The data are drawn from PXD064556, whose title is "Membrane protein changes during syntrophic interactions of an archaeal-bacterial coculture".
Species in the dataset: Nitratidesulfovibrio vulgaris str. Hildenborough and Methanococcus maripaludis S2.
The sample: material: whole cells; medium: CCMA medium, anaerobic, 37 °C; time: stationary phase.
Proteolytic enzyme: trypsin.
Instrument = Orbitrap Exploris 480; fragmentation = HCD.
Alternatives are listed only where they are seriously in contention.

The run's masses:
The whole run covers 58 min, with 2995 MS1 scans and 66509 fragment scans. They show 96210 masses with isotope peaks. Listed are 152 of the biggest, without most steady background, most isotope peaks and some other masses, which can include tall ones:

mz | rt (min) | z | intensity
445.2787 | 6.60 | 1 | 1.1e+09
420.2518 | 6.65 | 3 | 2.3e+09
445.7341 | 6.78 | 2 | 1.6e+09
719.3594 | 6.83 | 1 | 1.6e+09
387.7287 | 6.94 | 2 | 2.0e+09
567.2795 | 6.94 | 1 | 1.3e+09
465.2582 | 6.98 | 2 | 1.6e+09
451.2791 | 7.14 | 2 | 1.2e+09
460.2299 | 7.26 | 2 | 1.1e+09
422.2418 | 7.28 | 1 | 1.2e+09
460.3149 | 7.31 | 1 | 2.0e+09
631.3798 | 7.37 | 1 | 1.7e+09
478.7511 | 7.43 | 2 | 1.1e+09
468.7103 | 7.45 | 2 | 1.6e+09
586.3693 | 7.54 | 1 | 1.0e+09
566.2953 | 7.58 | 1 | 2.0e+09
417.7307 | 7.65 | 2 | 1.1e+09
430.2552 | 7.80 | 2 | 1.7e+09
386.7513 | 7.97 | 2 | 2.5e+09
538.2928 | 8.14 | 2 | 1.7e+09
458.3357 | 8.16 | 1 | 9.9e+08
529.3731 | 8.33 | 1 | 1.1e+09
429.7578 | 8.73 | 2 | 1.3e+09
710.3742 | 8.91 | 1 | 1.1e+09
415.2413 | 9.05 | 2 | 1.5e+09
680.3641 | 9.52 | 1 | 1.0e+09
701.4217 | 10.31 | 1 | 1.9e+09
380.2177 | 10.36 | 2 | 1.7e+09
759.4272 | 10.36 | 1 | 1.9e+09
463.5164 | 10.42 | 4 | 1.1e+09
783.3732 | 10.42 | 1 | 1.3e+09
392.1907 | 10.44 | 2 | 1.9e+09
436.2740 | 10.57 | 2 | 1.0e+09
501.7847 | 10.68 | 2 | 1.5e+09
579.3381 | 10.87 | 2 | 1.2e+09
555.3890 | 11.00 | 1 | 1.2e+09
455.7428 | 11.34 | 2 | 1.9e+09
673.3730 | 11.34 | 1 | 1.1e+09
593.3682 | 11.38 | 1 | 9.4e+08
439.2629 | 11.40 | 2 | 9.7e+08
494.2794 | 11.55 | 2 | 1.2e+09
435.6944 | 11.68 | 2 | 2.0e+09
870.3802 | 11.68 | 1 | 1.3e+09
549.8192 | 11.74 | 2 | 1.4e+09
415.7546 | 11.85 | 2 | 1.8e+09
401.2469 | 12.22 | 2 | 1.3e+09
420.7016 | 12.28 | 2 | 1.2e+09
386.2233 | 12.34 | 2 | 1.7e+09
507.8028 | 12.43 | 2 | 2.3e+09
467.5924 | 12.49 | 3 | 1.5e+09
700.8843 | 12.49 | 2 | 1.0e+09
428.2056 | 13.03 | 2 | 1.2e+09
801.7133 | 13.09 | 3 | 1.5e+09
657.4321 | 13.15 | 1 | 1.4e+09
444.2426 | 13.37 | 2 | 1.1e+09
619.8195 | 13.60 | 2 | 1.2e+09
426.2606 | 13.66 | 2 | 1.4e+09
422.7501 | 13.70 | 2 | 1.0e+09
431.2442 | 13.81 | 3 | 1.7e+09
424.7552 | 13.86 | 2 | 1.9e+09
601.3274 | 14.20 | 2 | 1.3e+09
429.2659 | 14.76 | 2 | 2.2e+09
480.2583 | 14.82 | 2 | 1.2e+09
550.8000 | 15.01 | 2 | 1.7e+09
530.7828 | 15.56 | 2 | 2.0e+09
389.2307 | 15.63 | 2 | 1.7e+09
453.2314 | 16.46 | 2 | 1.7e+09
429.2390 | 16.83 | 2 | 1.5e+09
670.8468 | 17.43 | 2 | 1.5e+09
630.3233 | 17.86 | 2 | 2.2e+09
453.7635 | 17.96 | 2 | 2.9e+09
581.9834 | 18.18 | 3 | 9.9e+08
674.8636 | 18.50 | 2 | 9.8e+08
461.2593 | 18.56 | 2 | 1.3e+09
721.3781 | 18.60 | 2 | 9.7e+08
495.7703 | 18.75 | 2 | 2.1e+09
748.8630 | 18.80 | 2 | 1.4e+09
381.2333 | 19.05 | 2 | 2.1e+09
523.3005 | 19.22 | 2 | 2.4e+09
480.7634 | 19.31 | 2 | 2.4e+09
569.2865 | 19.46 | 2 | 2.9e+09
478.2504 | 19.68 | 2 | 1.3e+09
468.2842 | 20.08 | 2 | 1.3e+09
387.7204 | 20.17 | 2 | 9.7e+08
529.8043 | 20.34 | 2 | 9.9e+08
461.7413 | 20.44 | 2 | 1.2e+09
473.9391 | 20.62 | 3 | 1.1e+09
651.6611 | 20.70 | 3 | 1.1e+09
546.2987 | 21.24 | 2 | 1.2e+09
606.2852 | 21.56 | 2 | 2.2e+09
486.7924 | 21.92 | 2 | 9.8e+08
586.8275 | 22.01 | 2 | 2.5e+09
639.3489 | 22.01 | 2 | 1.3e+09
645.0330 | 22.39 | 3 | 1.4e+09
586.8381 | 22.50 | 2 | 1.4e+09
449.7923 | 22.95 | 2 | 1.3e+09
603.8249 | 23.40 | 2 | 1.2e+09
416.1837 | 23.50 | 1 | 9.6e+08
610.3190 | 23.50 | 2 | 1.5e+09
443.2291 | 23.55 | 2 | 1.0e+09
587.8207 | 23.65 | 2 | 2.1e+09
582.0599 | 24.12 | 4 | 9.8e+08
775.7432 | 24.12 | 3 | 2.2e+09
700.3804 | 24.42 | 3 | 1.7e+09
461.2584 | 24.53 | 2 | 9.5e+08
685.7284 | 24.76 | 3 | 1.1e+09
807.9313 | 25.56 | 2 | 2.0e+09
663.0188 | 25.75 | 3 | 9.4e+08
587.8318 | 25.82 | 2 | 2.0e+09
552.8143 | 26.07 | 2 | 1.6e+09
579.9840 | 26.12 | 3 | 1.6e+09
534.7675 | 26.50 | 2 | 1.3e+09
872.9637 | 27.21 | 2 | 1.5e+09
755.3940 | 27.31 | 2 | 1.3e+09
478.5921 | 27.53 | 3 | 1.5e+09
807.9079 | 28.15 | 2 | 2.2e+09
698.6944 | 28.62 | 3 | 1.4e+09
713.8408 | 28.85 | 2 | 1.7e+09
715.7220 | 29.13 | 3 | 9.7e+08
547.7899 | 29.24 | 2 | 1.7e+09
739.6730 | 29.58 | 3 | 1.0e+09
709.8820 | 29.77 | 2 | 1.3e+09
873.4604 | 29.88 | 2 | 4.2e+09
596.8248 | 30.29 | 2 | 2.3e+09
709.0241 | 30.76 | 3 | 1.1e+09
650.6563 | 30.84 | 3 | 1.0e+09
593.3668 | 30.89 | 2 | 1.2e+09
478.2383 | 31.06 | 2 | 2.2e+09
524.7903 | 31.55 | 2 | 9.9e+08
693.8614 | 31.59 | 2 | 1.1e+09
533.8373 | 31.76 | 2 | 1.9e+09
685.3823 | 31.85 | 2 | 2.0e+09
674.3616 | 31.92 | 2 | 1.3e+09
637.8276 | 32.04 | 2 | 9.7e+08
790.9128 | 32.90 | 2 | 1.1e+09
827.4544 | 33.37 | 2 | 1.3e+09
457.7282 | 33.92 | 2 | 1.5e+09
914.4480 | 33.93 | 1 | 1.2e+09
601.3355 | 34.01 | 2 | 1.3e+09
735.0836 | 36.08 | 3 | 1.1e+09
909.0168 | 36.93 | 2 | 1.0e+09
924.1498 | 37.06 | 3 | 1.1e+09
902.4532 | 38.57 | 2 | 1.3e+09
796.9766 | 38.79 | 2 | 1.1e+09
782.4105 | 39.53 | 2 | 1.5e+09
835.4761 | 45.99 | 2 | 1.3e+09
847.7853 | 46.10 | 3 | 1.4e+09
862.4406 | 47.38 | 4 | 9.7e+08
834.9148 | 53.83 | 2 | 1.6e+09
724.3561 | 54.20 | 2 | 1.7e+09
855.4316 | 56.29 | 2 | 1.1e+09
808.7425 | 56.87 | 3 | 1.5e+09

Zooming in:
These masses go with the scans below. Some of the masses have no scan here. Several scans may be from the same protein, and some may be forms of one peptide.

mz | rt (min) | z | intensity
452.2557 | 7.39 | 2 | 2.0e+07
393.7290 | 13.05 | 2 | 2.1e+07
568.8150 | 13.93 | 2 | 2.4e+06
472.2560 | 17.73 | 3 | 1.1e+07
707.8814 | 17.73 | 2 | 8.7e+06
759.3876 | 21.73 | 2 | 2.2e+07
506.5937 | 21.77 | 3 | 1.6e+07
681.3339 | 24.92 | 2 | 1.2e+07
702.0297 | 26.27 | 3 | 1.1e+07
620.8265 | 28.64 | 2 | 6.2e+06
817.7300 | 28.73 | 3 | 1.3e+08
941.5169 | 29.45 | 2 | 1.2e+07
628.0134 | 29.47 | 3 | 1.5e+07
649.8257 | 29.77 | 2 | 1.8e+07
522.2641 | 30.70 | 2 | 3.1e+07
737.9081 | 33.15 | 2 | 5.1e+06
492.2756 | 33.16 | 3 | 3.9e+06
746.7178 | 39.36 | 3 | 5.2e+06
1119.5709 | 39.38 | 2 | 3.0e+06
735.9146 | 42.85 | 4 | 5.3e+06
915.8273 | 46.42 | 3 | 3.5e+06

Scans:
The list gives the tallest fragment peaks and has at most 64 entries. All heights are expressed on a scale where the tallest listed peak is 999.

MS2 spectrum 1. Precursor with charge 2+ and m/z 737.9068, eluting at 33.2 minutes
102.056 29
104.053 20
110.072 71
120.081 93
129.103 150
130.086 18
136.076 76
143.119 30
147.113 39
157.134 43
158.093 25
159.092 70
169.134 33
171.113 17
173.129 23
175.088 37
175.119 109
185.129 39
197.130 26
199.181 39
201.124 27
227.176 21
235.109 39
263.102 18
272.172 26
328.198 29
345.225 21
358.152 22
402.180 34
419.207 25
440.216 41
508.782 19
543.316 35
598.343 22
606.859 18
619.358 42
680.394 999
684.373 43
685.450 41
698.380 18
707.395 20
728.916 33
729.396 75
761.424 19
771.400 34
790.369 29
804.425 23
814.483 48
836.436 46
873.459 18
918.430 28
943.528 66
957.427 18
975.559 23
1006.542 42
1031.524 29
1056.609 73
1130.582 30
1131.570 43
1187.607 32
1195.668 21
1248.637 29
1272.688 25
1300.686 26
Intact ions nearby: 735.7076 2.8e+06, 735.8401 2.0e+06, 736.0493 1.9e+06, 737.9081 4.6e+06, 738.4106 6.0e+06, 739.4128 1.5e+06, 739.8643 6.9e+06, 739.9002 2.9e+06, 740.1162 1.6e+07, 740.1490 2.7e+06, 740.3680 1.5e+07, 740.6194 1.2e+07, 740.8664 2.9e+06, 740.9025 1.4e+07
Interpreted peaks: 102.06 [immonium E], 120.08 [immonium F], 143.12 [internal-GI-CO], 158.09 [y1-NH3], 171.11 [internal-GI], 175.12 [y1], 235.11 [a2], 263.10 [b2], 328.20 [y3-NH3], 345.23 [y3], 402.18 [b3-NH3], 419.21 [b3], 598.34 [y10-NH3++], 606.86 [y10++], 680.39 [y11++], 729.40 [precursor-NH3++], 790.37 [b6], 814.48 [y7], 918.43 [b7], 943.53 [y8], 1031.52 [b8], 1056.61 [y9], 1130.58 [b9], 1187.61 [b10], 1195.67 [y10-NH3], 1300.69 [b11]
Leading candidate: DFRIEEQLVGIR
Estimated confidence: 99%

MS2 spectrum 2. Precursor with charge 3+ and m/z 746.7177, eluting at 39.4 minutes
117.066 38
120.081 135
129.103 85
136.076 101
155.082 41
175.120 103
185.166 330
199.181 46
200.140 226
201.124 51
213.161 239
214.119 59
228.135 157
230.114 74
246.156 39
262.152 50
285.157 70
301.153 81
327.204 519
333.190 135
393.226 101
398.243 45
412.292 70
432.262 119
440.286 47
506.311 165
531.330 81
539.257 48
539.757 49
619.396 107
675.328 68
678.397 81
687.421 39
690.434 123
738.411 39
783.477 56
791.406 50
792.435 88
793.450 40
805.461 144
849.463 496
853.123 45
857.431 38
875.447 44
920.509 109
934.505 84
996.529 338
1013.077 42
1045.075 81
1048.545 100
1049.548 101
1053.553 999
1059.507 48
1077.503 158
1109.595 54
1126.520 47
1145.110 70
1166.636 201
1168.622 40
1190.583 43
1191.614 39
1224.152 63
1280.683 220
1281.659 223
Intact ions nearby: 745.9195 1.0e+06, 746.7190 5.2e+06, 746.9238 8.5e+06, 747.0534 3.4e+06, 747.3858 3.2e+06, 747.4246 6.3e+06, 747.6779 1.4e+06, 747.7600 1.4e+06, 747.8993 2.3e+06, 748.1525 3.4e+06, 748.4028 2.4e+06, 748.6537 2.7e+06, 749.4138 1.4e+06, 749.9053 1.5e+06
Interpreted peaks: 120.08 [immonium F], 136.08 [immonium Y], 175.12 [y1], 246.16 [y2], 393.23 [y3], 506.31 [y4], 539.26 [b10++], 539.76 [b10++ 13C], 619.40 [y5], 675.33 [b6], 690.43 [y6], 805.46 [y7], 857.43 [b8-H2O], 875.45 [b8], 934.51 [y8], 1048.55 [y9], 1049.55 [y9 13C], 1077.50 [b10], 1190.58 [b11]
Leading candidate: YGFAHVTVSDINEDALLFAR
Estimated confidence: 99%
Likely co-fragmented peptide: LVNLGFGNFVVASR/2 at m/z 746.92, with 213.16 [b2], 262.15 [y2], 327.20 [b3], 333.19 [y3], 432.26 [y4], 440.29 [b4], 531.33 [y5], 678.40 [y6], 792.44 [y7], 849.46 [y8], 996.53 [y9], 1053.55 [y10], 1166.64 [y11], 1280.68 [y12]

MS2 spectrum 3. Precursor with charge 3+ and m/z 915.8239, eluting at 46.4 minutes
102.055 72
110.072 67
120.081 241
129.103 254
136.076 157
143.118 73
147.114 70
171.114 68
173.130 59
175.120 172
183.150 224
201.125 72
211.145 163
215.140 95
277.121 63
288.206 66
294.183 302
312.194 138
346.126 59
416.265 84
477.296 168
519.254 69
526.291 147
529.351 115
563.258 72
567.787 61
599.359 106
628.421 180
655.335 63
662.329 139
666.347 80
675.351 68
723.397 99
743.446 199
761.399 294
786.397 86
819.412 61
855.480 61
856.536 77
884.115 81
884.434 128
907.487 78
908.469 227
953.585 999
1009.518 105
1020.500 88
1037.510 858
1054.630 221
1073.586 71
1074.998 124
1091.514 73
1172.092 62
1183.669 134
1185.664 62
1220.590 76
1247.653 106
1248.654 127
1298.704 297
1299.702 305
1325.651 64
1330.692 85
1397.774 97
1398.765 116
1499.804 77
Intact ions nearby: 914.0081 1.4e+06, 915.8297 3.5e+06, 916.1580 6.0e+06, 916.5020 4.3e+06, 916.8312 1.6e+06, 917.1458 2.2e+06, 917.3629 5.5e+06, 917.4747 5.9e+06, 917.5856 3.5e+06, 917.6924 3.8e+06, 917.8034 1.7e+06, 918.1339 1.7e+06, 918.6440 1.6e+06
Interpreted peaks: 102.06 [immonium E], 120.08 [immonium F], 136.08 [immonium Y], 173.13 [internal-TV-CO], 175.12 [y1], 183.15 [internal-PL-CO], 201.13 [internal-TV], 211.15 [internal-PL], 215.14 [internal-LT], 277.12 [internal-FE], 288.21 [y2], 294.18 [internal-PLT-H2O], 312.19 [internal-PLT], 346.13 [internal-DET], 416.27 [y3], 477.30 [y8++], 519.25 [b8++], 526.29 [internal-PLTVD], 529.35 [y4], 563.26 [b4], 567.79 [b9++], 628.42 [y5], 655.34 [internal-PLTVDE], 662.33 [b5], 666.35 [b11-NH3++], 743.45 [y6], 761.40 [b6], 856.54 [y7], 908.47 [b7], 953.59 [y8], 1009.52 [a8], 1037.51 [b8], 1054.63 [y9], 1183.67 [y10], 1247.65 [b10], 1248.65 [b10 13C], 1298.70 [y11], 1299.70 [y11 13C], 1330.69 [b11-H2O], 1397.77 [y12]
Leading candidate: QRYDVVFEPLTVDETPLDVLQIR
Estimated confidence: 98%

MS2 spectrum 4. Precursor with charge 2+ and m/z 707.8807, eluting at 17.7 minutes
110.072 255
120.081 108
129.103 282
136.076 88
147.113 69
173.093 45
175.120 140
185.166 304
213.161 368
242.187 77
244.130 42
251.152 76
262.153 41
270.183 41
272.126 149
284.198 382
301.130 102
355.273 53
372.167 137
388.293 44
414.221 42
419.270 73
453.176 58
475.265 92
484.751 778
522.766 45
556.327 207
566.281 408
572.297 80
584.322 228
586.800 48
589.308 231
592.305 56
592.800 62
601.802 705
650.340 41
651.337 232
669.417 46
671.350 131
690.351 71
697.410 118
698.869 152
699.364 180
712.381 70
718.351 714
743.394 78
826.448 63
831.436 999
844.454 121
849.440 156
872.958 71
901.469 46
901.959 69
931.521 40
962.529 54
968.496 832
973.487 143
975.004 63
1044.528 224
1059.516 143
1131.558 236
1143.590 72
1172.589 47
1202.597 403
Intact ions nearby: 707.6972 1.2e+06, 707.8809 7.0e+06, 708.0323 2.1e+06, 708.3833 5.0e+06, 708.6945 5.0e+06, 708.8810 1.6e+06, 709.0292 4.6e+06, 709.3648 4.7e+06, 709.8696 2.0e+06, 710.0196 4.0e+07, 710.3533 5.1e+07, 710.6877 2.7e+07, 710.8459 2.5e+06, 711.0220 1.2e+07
Interpreted peaks: 110.07 [immonium H], 136.08 [immonium Y], 175.12 [y1], 185.17 [a2], 213.16 [b2], 244.13 [internal-GVS], 251.15 [internal-HL], 262.15 [y2], 284.20 [b3], 301.13 [internal-YH], 372.17 [internal-AYH], 475.27 [y5], 484.75 [y9++], 556.33 [a5], 566.28 [y10++], 584.32 [b5], 589.31 [y6], 592.80 [y11-H2O++], 601.80 [y11++], 651.34 [y12++], 697.41 [b6], 698.87 [precursor-H2O++], 699.36 [precursor-NH3++], 718.35 [y7], 826.45 [b7], 831.44 [y8], 968.50 [y9], 1131.56 [y10], 1202.60 [y11]
Leading candidate: LVAYHLENGGVSR
Estimated confidence: 50%
Could also be: LVAYHIENGGVSR, probability 50%
The sequence fits with Ile and with Leu.

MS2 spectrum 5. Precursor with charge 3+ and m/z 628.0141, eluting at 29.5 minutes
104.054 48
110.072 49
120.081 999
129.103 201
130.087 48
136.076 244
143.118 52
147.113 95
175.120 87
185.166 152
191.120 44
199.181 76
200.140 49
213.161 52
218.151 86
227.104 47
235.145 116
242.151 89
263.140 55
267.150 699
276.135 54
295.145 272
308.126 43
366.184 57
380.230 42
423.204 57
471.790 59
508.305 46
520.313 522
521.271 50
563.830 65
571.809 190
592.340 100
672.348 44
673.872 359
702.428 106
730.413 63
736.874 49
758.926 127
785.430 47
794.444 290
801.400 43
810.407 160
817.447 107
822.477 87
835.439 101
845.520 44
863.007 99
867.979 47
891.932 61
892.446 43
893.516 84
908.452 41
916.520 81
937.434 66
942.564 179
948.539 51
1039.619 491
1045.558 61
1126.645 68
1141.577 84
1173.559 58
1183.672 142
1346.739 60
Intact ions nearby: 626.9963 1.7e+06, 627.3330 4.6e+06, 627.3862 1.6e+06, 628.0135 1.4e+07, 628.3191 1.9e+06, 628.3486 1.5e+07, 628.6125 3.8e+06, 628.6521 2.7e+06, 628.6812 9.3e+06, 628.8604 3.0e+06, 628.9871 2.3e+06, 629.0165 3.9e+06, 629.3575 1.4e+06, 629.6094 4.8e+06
Interpreted peaks: 120.08 [immonium F], 129.10 [y1-H2O], 130.09 [y1-NH3], 136.08 [immonium Y], 147.11 [y1], 200.14 [y2-H2O], 218.15 [y2], 242.15 [internal-AGI], 267.15 [a2], 276.14 [internal-FAG], 295.15 [b2], 308.13 [internal-YGS], 366.18 [b3], 380.23 [internal-PPGK], 423.20 [b4], 471.79 [y9++], 520.31 [y10++], 563.83 [y11++], 592.34 [y12++], 673.87 [y13++], 730.41 [y14++], 758.93 [y15++], 794.44 [y16++], 845.52 [y8], 867.98 [y17++], 942.56 [y9], 1039.62 [y10], 1126.65 [y11], 1183.67 [y12], 1346.74 [y13]
Leading candidate: FFAGIYGSPPGKSELLAK
Estimated confidence: 99%

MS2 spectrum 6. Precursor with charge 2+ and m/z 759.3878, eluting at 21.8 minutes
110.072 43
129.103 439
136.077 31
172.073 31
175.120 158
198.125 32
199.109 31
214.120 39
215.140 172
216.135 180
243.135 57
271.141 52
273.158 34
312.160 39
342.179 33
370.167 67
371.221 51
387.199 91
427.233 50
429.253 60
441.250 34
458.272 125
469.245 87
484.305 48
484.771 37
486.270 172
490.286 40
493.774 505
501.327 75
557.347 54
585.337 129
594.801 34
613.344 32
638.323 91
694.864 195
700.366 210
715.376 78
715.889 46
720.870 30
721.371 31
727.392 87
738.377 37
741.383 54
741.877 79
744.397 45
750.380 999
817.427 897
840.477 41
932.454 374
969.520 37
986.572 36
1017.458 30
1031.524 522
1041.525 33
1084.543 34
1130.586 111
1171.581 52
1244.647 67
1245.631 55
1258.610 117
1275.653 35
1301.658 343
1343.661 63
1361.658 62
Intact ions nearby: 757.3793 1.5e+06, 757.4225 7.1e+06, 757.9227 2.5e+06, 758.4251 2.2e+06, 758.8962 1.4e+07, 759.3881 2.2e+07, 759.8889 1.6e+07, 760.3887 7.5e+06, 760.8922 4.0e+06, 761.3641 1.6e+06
Interpreted peaks: 175.12 [y1], 215.14 [a2], 243.14 [b2], 312.16 [b3-H2O], 371.22 [y3-NH3], 429.25 [y7++], 484.31 [y4-NH3], 484.77 [y8-H2O++], 493.77 [y8++], 501.33 [y4], 594.80 [y10++], 613.34 [y5-NH3], 638.32 [y11++], 694.86 [y12++], 727.39 [y6-NH3], 750.38 [precursor-H2O++], 840.48 [y7-NH3], 969.52 [y8-NH3], 1084.54 [y9-NH3], 1171.58 [y10-NH3], 1258.61 [y11-NH3], 1343.66 [b12]
Leading candidate: EISSDELNELGRR
Estimated confidence: 99%
Likely co-fragmented peptide: SKGNVVDPTEMIAR/2 at m/z 758.90, with 216.14 [b2], 273.16 [b3], 387.20 [b4], 486.27 [b5], 490.29 [y4], 585.34 [b6], 700.37 [b7], 817.43 [y7], 932.45 [y8], 1031.52 [y9], 1130.59 [y10], 1301.66 [y12]

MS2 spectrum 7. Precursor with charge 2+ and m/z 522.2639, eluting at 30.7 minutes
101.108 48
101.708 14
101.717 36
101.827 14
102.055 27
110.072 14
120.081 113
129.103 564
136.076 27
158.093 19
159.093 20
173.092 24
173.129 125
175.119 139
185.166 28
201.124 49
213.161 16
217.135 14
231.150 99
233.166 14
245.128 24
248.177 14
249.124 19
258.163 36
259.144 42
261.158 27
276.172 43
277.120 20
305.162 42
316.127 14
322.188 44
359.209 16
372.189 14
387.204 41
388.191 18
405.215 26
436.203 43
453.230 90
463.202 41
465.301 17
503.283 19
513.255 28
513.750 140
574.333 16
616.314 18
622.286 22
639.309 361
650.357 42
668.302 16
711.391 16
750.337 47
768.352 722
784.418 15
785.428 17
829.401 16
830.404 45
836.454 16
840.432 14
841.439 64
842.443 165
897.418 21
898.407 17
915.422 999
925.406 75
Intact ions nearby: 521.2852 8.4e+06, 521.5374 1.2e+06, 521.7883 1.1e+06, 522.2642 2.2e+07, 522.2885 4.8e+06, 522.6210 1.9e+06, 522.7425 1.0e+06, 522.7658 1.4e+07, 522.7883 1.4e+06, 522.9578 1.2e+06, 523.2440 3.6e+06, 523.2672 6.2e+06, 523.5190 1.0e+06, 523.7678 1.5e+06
Interpreted peaks: 101.11 [a1], 102.06 [immonium E], 120.08 [immonium F], 158.09 [y1-NH3], 159.09 [immonium W], 175.12 [y1], 248.18 [a2], 249.12 [internal-FE-CO], 258.16 [b2-H2O], 259.14 [b2-NH3], 276.17 [b2], 277.12 [internal-FE], 305.16 [y2-NH3], 322.19 [y2], 387.20 [b3-H2O], 388.19 [b3-NH3], 405.22 [b3], 436.20 [y3-NH3], 453.23 [y3], 463.20 [internal-FEW], 513.26 [precursor-H2O++], 513.75 [precursor-NH3++], 622.29 [y4-NH3], 639.31 [y4], 750.34 [y5-H2O], 768.35 [y5], 897.42 [y6-H2O], 915.42 [y6]
Leading candidate: KFEWMFR
Estimated confidence: 99%
Likely co-fragmented peptide: MKVEQISVFLENK/3 at m/z 522.29, with 261.16 [y2], 359.21 [b3], 503.28 [y4], 616.31 [b5], 650.36 [y5], 836.45 [y7]

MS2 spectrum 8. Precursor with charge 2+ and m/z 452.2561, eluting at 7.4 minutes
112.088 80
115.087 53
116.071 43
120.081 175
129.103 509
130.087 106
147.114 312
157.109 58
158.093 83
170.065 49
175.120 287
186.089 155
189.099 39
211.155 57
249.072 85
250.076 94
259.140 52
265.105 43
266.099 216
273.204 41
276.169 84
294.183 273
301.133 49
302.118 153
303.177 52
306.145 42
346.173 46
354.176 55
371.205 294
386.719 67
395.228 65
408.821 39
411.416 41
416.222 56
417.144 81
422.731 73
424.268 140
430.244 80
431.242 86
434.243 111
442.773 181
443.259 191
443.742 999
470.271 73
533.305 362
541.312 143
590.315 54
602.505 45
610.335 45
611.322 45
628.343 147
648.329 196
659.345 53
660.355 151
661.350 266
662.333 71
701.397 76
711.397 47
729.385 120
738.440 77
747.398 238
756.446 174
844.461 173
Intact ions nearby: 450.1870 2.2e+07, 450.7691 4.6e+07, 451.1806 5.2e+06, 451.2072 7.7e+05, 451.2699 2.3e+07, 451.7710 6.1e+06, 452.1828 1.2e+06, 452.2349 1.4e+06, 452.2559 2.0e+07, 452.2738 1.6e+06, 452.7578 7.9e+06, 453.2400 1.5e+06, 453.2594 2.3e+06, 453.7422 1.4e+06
Interpreted peaks: 112.09 [immonium R-NH3], 157.11 [y1-H2O], 158.09 [y1-NH3], 175.12 [y1], 259.14 [y2-NH3], 276.17 [y2], 346.17 [y3-NH3], 354.18 [b3-NH3], 371.21 [b3], 416.22 [y4-H2O], 434.24 [y4], 443.74 [precursor-NH3++], 470.27 [b4], 533.31 [y5], 541.31 [b5], 610.34 [b6-H2O], 611.32 [b6-NH3], 628.34 [b6], 648.33 [y6], 701.40 [a7], 729.39 [b7], 747.40 [y7]
Leading candidate: RVDVASTR
Estimated confidence: 99%

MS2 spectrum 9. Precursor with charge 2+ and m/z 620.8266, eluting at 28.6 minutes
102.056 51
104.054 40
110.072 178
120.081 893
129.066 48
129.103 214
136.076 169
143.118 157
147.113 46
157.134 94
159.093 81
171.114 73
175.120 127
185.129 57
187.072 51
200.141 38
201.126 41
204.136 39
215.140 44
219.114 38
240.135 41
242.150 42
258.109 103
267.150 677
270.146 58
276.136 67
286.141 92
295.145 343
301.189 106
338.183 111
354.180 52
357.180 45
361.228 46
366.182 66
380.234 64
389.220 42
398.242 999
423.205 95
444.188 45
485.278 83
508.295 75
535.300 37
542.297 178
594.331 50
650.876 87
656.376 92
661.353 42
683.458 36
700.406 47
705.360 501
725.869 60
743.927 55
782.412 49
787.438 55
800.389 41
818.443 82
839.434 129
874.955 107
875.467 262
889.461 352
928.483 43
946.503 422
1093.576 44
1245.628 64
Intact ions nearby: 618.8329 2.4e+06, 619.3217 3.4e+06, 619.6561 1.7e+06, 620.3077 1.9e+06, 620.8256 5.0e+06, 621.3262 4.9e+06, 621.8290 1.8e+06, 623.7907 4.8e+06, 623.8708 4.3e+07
Relative to scan 5, this peptide measures about 641.38 Da lighter. The peaks in common include scan 5's b2, b3, b4 and y1. Moved by the same mass: that scan's y8 to 204.14 (y2 here), y9 to 301.19 (y3 here), y10 to 398.24 (y4 here), y12 to 542.30 (y6 here), y13 to 705.36 (y7 here).
Interpreted peaks: 120.08 [immonium F], 129.07 [internal-AG], 129.10 [y1-H2O], 136.08 [immonium Y], 143.12 [internal-GI-CO], 147.11 [y1], 171.11 [internal-GI], 204.14 [y2], 219.11 [internal-FA], 242.15 [internal-AGI], 267.15 [a2], 276.14 [internal-FAG], 295.15 [b2], 301.19 [y3], 366.18 [b3], 380.23 [y4-H2O], 389.22 [internal-FAGI], 398.24 [y4], 423.21 [b4], 485.28 [y5], 542.30 [y6], 705.36 [y7], 818.44 [y8], 875.47 [y9], 946.50 [y10], 1093.58 [y11]
Leading candidate: FFAGIYGSPPGK
Estimated confidence: 99%

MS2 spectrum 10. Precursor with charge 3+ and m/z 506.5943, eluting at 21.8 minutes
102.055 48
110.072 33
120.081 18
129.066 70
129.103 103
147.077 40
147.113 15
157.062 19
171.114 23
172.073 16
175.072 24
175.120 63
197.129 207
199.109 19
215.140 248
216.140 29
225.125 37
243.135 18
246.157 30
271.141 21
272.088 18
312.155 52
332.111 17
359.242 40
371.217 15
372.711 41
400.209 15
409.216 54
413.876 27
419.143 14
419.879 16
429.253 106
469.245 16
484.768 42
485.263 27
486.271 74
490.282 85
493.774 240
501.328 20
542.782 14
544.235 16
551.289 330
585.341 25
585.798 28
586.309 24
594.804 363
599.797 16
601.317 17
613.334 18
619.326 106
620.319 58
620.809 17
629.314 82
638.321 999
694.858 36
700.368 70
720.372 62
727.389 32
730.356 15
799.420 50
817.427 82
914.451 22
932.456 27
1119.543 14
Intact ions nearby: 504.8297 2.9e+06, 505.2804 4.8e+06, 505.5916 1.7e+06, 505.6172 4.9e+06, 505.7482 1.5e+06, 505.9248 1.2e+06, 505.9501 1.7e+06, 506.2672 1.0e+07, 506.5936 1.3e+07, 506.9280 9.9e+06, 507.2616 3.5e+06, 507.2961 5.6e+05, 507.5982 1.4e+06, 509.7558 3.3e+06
The same neutral mass as scan 6, in a different charge state and at about the same time. Shared peaks include that scan's b2, y1, y4, y7++, y8++, y10++, y11++ and y12++.
Interpreted peaks: 102.06 [a1], 147.08 [internal-SS-CO], 157.06 [internal-SS-H2O], 171.11 [internal-LG], 175.07 [internal-SS], 175.12 [y1], 215.14 [a2], 225.13 [b2-H2O], 243.14 [b2], 312.16 [b3-H2O], 332.11 [internal-SDE], 371.22 [y3-NH3], 372.71 [y6++], 419.14 [internal-SSDE], 429.25 [y7++], 484.77 [y8-H2O++], 485.26 [y8-NH3++], 493.77 [y8++], 501.33 [y4], 551.29 [y9++], 585.80 [y10-H2O++], 594.80 [y10++], 629.31 [y11-H2O++], 638.32 [y11++], 694.86 [y12++], 727.39 [y6-NH3]
Leading candidate: EISSDELNELGRR
Estimated confidence: 99%
Likely co-fragmented peptide: SKGNVVDPTEMIAR/3 at m/z 506.27, with 246.16 [y2], 359.24 [y3], 486.27 [b5], 490.28 [y4], 585.34 [b6], 619.33 [y5], 700.37 [b7], 720.37 [y6], 817.43 [y7], 932.46 [y8]

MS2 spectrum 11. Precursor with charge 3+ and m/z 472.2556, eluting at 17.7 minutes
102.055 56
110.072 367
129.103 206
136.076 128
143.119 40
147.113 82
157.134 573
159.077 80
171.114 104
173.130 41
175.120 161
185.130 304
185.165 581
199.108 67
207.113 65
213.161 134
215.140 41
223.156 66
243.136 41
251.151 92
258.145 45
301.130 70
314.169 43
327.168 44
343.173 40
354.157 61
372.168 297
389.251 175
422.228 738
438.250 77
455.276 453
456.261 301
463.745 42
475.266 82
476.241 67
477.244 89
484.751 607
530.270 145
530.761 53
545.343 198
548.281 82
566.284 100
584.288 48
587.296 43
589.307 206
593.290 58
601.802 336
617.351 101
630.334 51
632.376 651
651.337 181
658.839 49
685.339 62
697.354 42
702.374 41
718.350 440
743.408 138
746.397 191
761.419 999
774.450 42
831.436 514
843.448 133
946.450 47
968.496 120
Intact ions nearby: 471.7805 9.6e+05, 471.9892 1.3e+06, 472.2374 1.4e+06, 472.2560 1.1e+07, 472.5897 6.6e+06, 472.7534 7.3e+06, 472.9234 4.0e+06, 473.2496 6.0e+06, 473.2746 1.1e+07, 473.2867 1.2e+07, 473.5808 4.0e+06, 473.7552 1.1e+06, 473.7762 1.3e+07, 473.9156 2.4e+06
Interpreted peaks: 102.06 [immonium E], 110.07 [immonium H], 136.08 [immonium Y], 175.12 [y1], 185.17 [a2], 213.16 [b2], 372.17 [internal-AYH], 475.27 [y5], 476.24 [y9-NH3++], 484.75 [y9++], 566.28 [y10++], 589.31 [y6], 593.29 [y11-NH3++], 601.80 [y11++], 651.34 [y12++], 718.35 [y7], 831.44 [y8], 968.50 [y9]
Leading candidate: LVAYHLENGGVSR
Estimated confidence: 50%
Could also be: LVAYHIENGGVSR, probability 50%
The sequence fits with Ile and with Leu.

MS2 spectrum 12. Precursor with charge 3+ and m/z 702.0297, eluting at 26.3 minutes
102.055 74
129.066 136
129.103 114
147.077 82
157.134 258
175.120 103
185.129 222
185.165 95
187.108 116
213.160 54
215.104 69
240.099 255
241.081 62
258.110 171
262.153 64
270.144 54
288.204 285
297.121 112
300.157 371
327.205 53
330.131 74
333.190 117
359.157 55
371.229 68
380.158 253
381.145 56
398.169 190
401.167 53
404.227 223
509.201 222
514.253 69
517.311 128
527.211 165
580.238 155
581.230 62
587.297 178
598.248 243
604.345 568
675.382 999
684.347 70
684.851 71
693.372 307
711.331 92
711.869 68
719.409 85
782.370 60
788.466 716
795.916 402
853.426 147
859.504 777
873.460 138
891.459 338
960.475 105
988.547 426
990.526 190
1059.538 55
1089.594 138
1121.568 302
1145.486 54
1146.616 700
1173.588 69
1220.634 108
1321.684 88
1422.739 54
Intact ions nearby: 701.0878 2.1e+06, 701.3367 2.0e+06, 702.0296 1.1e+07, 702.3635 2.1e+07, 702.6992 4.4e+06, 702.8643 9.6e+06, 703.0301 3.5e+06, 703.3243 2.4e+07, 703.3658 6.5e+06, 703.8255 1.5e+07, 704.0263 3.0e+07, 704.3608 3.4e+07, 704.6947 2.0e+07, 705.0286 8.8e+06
Interpreted peaks: 157.13 [a2], 175.12 [y1], 185.13 [b2], 270.14 [internal-PAT], 288.20 [y2], 300.16 [b3], 330.13 [internal-DVD], 359.16 [internal-VGDS], 401.17 [internal-ADVD], 514.25 [b5], 711.87 [y13++], 719.41 [y6], 795.92 [y15++], 853.43 [y16++], 891.46 [y8], 960.48 [y18++], 990.53 [y9], 1121.57 [y10], 1220.63 [y11], 1321.68 [y12], 1422.74 [y13]
Leading candidate: LADVDPATTVMVGDSKTDLR
Estimated confidence: 99%

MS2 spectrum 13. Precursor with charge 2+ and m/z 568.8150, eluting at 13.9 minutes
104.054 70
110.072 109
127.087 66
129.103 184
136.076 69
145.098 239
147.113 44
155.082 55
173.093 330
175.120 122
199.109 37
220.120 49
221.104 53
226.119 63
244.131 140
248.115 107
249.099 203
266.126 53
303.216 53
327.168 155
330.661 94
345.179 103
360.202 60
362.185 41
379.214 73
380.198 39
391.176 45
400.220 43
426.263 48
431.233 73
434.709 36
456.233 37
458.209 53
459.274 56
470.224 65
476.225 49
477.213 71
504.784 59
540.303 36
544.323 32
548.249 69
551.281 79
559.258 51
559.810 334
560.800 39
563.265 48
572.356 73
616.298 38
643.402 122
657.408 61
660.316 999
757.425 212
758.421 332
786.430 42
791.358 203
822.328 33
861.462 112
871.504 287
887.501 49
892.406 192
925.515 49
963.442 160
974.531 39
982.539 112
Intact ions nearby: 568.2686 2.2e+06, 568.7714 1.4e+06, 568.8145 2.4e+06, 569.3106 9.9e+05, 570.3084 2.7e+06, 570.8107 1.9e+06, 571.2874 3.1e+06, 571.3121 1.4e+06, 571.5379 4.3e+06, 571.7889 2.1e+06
Interpreted peaks: 110.07 [immonium H], 175.12 [y1], 248.12 [b2-H2O], 249.10 [b2-NH3], 266.13 [b2], 360.20 [y3], 362.19 [b3-NH3], 379.21 [b3], 459.27 [y4], 476.23 [b4-H2O], 477.21 [b4-NH3], 504.78 [y9++], 548.25 [b5-NH3], 559.81 [precursor-H2O++], 572.36 [y5], 643.40 [y6], 758.42 [y7], 871.50 [y8]
Leading candidate: QHIDALVANR
Estimated confidence: 98%

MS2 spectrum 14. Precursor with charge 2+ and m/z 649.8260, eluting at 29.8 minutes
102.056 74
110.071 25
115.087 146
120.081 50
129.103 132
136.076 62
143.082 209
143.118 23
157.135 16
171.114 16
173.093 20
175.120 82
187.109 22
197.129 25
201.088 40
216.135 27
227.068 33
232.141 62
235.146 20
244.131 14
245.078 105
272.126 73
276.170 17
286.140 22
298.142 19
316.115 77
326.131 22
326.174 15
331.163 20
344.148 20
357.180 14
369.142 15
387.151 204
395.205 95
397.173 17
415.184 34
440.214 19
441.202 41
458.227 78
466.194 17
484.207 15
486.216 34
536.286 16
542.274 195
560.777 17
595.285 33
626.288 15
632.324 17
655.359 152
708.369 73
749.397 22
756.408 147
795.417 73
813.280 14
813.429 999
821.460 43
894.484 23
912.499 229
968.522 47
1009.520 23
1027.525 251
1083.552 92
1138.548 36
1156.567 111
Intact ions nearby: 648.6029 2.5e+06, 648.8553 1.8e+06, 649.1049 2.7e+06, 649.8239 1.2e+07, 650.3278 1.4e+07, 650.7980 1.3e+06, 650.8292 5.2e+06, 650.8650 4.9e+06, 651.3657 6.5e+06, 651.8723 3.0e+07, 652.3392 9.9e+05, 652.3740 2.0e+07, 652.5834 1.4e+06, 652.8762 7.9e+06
Interpreted peaks: 102.06 [immonium E], 115.09 [a2], 120.08 [immonium F], 136.08 [immonium Y], 143.08 [b2], 173.09 [internal-AE-CO], 175.12 [y1], 201.09 [internal-AE], 227.07 [internal-ED-H2O], 232.14 [y2], 244.13 [a3], 245.08 [internal-ED], 272.13 [b3], 316.12 [internal-AED], 344.15 [internal-EDV], 369.14 [b4-H2O], 387.15 [b4], 395.21 [y3], 415.18 [internal-AEDV], 542.27 [y4], 655.36 [y5], 756.41 [y6], 795.42 [y7-H2O], 813.43 [y7], 894.48 [y8-H2O], 912.50 [y8], 1009.52 [y9-H2O], 1027.53 [y9], 1138.55 [y10-H2O], 1156.57 [y10]
Leading candidate: AAEDVGTLFYGR
Estimated confidence: 99%
Likely co-fragmented peptide: SKDFILSFGER/2 at m/z 649.85, with 216.14 [b2], 331.16 [b3], 595.29 [y5], 708.37 [y6], 821.46 [y7], 968.52 [y8], 1083.55 [y9]

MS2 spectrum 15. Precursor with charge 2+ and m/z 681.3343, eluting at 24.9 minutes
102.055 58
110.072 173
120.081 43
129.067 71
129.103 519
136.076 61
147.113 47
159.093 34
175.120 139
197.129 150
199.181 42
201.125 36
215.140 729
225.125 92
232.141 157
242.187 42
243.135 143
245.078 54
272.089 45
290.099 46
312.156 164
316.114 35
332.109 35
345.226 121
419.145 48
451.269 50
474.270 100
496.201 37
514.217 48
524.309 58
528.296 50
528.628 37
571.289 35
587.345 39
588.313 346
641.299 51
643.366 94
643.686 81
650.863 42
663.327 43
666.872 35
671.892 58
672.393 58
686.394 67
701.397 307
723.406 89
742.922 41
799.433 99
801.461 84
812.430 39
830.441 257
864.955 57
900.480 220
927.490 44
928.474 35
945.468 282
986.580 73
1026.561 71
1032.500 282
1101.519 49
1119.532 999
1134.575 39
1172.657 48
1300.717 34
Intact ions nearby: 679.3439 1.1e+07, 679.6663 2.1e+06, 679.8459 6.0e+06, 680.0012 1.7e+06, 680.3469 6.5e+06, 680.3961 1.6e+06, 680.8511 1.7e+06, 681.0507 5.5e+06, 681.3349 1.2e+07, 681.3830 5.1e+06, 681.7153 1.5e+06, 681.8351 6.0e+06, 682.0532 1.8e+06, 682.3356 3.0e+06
Against scan 6, the neutral mass is about 156.11 Da lighter. The peaks in common include scan 6's b2 and y1. Moved by the same mass: scan 6's y4 to 345.23 (y3 here).
Interpreted peaks: 102.06 [a1], 175.12 [y1], 201.13 [internal-IS], 215.14 [a2], 225.13 [b2-H2O], 232.14 [y2], 243.14 [b2], 245.08 [internal-DE], 272.09 [internal-SSD-H2O], 290.10 [internal-SSD], 312.16 [b3-H2O], 332.11 [internal-SDE], 345.23 [y3], 419.15 [internal-SSDE], 474.27 [y4], 514.22 [b5-H2O], 571.29 [y5-NH3], 588.31 [y5], 701.40 [y6], 812.43 [y7-H2O], 830.44 [y7], 945.47 [y8], 1032.50 [y9], 1101.52 [y10-H2O], 1119.53 [y10]
Leading candidate: EISSDELNELGR
Estimated confidence: 99%

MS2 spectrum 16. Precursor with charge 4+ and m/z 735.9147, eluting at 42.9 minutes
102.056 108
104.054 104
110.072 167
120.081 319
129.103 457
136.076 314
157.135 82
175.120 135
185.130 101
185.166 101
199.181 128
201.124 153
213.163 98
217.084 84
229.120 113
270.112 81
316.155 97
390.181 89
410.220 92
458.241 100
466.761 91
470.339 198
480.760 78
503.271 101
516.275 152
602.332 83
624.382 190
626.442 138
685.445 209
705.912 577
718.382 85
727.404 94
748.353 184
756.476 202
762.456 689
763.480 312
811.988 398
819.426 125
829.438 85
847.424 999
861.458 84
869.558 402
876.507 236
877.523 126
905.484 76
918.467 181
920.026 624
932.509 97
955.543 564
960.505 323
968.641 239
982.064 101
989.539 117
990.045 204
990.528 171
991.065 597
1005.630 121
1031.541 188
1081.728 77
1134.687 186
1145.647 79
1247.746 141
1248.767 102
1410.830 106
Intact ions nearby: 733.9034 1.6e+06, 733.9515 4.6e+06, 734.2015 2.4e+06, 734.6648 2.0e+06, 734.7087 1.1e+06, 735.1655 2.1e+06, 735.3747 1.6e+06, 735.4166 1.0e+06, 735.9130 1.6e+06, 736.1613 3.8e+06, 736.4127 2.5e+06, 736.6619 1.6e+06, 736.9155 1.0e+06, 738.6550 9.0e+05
Interpreted peaks: 102.06 [immonium E], 110.07 [immonium H], 120.08 [immonium F], 129.10 [y1-H2O], 136.08 [immonium Y], 157.14 [internal-IA-CO], 185.13 [internal-IA], 185.17 [internal-VI-CO], 201.12 [a2], 213.16 [internal-VI], 217.08 [internal-SE], 229.12 [b2], 470.34 [y4], 480.76 [b8++], 516.28 [b9++], 624.38 [y10++], 626.44 [y5], 705.91 [y11++], 748.35 [b6], 762.46 [y12++], 811.99 [y13++], 819.43 [a7], 847.42 [b7], 876.51 [y14++], 920.03 [y15++], 932.51 [a8], 955.54 [y16++], 960.51 [b8], 982.06 [y17-H2O++], 991.07 [y17++], 1005.63 [y8], 1031.54 [b9], 1145.65 [y20-H2O++], 1247.75 [y10], 1410.83 [y11]
Leading candidate: LDEKFDVIAASEVLYLEELHRPLIK
Estimated confidence: 99%

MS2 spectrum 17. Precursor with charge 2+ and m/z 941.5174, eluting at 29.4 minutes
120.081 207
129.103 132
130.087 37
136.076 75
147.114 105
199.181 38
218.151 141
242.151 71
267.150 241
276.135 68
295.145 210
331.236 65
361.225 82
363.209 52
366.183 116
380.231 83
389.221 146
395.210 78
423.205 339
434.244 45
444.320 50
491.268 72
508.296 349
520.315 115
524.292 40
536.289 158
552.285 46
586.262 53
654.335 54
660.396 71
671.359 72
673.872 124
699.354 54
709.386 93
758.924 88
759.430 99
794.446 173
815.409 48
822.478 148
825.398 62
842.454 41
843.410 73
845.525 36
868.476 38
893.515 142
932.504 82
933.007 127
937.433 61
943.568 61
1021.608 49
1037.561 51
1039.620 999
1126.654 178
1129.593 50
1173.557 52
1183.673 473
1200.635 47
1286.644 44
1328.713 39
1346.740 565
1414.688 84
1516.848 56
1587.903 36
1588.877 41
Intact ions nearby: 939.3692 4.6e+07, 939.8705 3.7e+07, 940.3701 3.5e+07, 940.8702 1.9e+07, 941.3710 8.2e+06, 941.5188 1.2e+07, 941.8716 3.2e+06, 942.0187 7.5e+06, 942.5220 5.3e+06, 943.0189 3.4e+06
The same neutral mass as scan 5, at another charge and at about the same time. Recurring here: that scan's y10, y10++, y11, y12, y13, y13++, y15++ and y16++.
Interpreted peaks: 120.08 [immonium F], 129.10 [y1-H2O], 130.09 [y1-NH3], 136.08 [immonium Y], 147.11 [y1], 218.15 [y2], 242.15 [internal-AGI], 267.15 [a2], 276.14 [internal-FAG], 295.15 [b2], 331.24 [y3], 366.18 [b3], 380.23 [internal-PPGK], 389.22 [internal-FAGI], 395.21 [a4], 423.21 [b4], 444.32 [y4], 508.30 [a5], 520.32 [y10++], 536.29 [b5], 660.40 [y6], 671.36 [a6], 673.87 [y13++], 699.35 [b6], 758.92 [y15++], 759.43 [y15++ 13C], 794.45 [y16++], 815.41 [a8], 825.40 [b8-H2O], 843.41 [b8], 932.50 [precursor-H2O++], 933.01 [precursor-NH3++], 1021.61 [y10-H2O], 1039.62 [y10], 1126.65 [y11], 1183.67 [y12], 1346.74 [y13], 1516.85 [y15]
Leading candidate: FFAGIYGSPPGKSELLAK
Estimated confidence: 99%

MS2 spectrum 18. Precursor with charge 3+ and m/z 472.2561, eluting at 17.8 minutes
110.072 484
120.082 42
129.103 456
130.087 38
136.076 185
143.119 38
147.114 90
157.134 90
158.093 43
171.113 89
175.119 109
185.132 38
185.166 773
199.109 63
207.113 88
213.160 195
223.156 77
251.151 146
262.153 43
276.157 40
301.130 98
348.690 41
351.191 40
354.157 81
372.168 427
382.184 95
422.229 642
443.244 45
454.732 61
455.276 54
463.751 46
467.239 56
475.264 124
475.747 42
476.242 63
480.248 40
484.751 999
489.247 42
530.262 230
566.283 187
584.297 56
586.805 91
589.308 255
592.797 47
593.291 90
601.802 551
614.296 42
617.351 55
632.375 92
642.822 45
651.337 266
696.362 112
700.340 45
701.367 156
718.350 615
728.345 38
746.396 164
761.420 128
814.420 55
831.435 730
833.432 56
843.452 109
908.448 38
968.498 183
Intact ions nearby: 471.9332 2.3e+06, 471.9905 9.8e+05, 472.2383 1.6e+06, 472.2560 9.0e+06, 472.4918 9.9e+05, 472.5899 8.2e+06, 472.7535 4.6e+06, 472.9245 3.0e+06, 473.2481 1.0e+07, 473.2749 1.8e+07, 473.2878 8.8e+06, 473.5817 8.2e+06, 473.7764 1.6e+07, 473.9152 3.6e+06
Interpreted peaks: 110.07 [immonium H], 136.08 [immonium Y], 143.12 [internal-VA-CO], 158.09 [y1-NH3], 171.11 [internal-VA], 175.12 [y1], 185.17 [a2], 213.16 [b2], 223.16 [internal-HL-CO], 251.15 [internal-HL], 262.15 [y2], 301.13 [internal-YH], 372.17 [internal-AYH], 475.26 [y5], 475.75 [y9-H2O++], 476.24 [y9-NH3++], 484.75 [y9++], 566.28 [y10++], 589.31 [y6], 592.80 [y11-H2O++], 593.29 [y11-NH3++], 601.80 [y11++], 642.82 [y12-NH3++], 651.34 [y12++], 700.34 [y7-H2O], 718.35 [y7], 831.44 [y8], 968.50 [y9]
Leading candidate: LVAYHLENGGVSR
Estimated confidence: 50%
Could also be: LVAYHIENGGVSR, probability 50%
The sequence fits with Ile and with Leu.

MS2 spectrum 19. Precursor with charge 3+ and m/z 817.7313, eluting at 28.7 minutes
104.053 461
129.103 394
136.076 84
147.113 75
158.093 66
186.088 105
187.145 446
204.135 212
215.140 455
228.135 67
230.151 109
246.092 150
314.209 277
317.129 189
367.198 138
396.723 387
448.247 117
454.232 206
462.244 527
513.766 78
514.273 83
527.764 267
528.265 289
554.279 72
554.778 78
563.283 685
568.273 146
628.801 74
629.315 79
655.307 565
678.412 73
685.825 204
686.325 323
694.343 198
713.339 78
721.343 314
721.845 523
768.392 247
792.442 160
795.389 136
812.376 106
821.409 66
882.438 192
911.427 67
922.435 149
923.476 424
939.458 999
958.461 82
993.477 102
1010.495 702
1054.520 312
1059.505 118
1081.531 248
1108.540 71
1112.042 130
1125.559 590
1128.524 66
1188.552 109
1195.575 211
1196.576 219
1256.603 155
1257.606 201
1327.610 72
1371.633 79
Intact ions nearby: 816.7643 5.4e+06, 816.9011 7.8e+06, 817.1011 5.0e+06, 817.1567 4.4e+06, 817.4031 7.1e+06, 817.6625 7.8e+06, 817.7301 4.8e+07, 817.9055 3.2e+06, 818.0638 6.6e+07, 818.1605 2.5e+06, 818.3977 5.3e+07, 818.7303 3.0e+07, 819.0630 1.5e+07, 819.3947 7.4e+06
Interpreted peaks: -
Leading candidate: none found

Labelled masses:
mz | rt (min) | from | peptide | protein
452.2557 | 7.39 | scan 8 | RVDVASTR | Methyltransferase small (Q729Y8)
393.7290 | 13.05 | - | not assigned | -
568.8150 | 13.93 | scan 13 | QHIDALVANR | Methyltransferase small (Q729Y8)
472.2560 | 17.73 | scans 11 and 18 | LVAYHLENGGVSR (I or L uncertain) | phosphoglycolate phosphatase (Q72F76)
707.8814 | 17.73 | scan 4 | LVAYHLENGGVSR (I or L uncertain) | phosphoglycolate phosphatase (Q72F76)
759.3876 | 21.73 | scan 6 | EISSDELNELGRR | phosphoglycolate phosphatase (Q72F76)
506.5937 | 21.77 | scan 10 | EISSDELNELGRR | phosphoglycolate phosphatase (Q72F76)
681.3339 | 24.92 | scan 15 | EISSDELNELGR | phosphoglycolate phosphatase (Q72F76)
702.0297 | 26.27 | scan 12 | LADVDPATTVMVGDSKTDLR | phosphoglycolate phosphatase (Q72F76)
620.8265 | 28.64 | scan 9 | FFAGIYGSPPGK | phosphoglycolate phosphatase (Q72F76)
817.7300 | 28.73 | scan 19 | not assigned | -
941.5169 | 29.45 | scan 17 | FFAGIYGSPPGKSELLAK | phosphoglycolate phosphatase (Q72F76)
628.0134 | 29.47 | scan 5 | FFAGIYGSPPGKSELLAK | phosphoglycolate phosphatase (Q72F76)
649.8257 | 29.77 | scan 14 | AAEDVGTLFYGR | phosphoglycolate phosphatase (Q72F76)
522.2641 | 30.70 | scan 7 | KFEWMFR | phosphoglycolate phosphatase (Q72F76)
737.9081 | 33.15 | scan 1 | DFRIEEQLVGIR | Methyltransferase small (Q729Y8)
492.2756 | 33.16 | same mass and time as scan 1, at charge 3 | DFRIEEQLVGIR | Methyltransferase small (Q729Y8)
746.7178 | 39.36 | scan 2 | YGFAHVTVSDINEDALLFAR | Methyltransferase small (Q729Y8)
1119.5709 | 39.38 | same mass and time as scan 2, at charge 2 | YGFAHVTVSDINEDALLFAR | Methyltransferase small (Q729Y8)
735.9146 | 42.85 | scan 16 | LDEKFDVIAASEVLYLEELHRPLIK | Methyltransferase small (Q729Y8)
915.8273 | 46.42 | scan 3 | QRYDVVFEPLTVDETPLDVLQIR | Methyltransferase small (Q729Y8)

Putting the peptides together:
- Scans 1, 2, 3, 8, 13 and 16: 6 peptides of Methyltransferase small (DVU_2209, Q729Y8, Nitratidesulfovibrio vulgaris). These scans cover residues 17-39, 43-52, 105-124, 140-172 and 206-217 of its 240 residues.
- Scans 4, 5, 6, 7, 9, 10, 11, 12, 14, 15, 17 and 18: 8 peptides of phosphoglycolate phosphatase (DVU_0338, Q72F76, Nitratidesulfovibrio vulgaris). These scans cover residues 40-52, 55-61, 67-79, 133-150 and 154-185 of its 213 residues.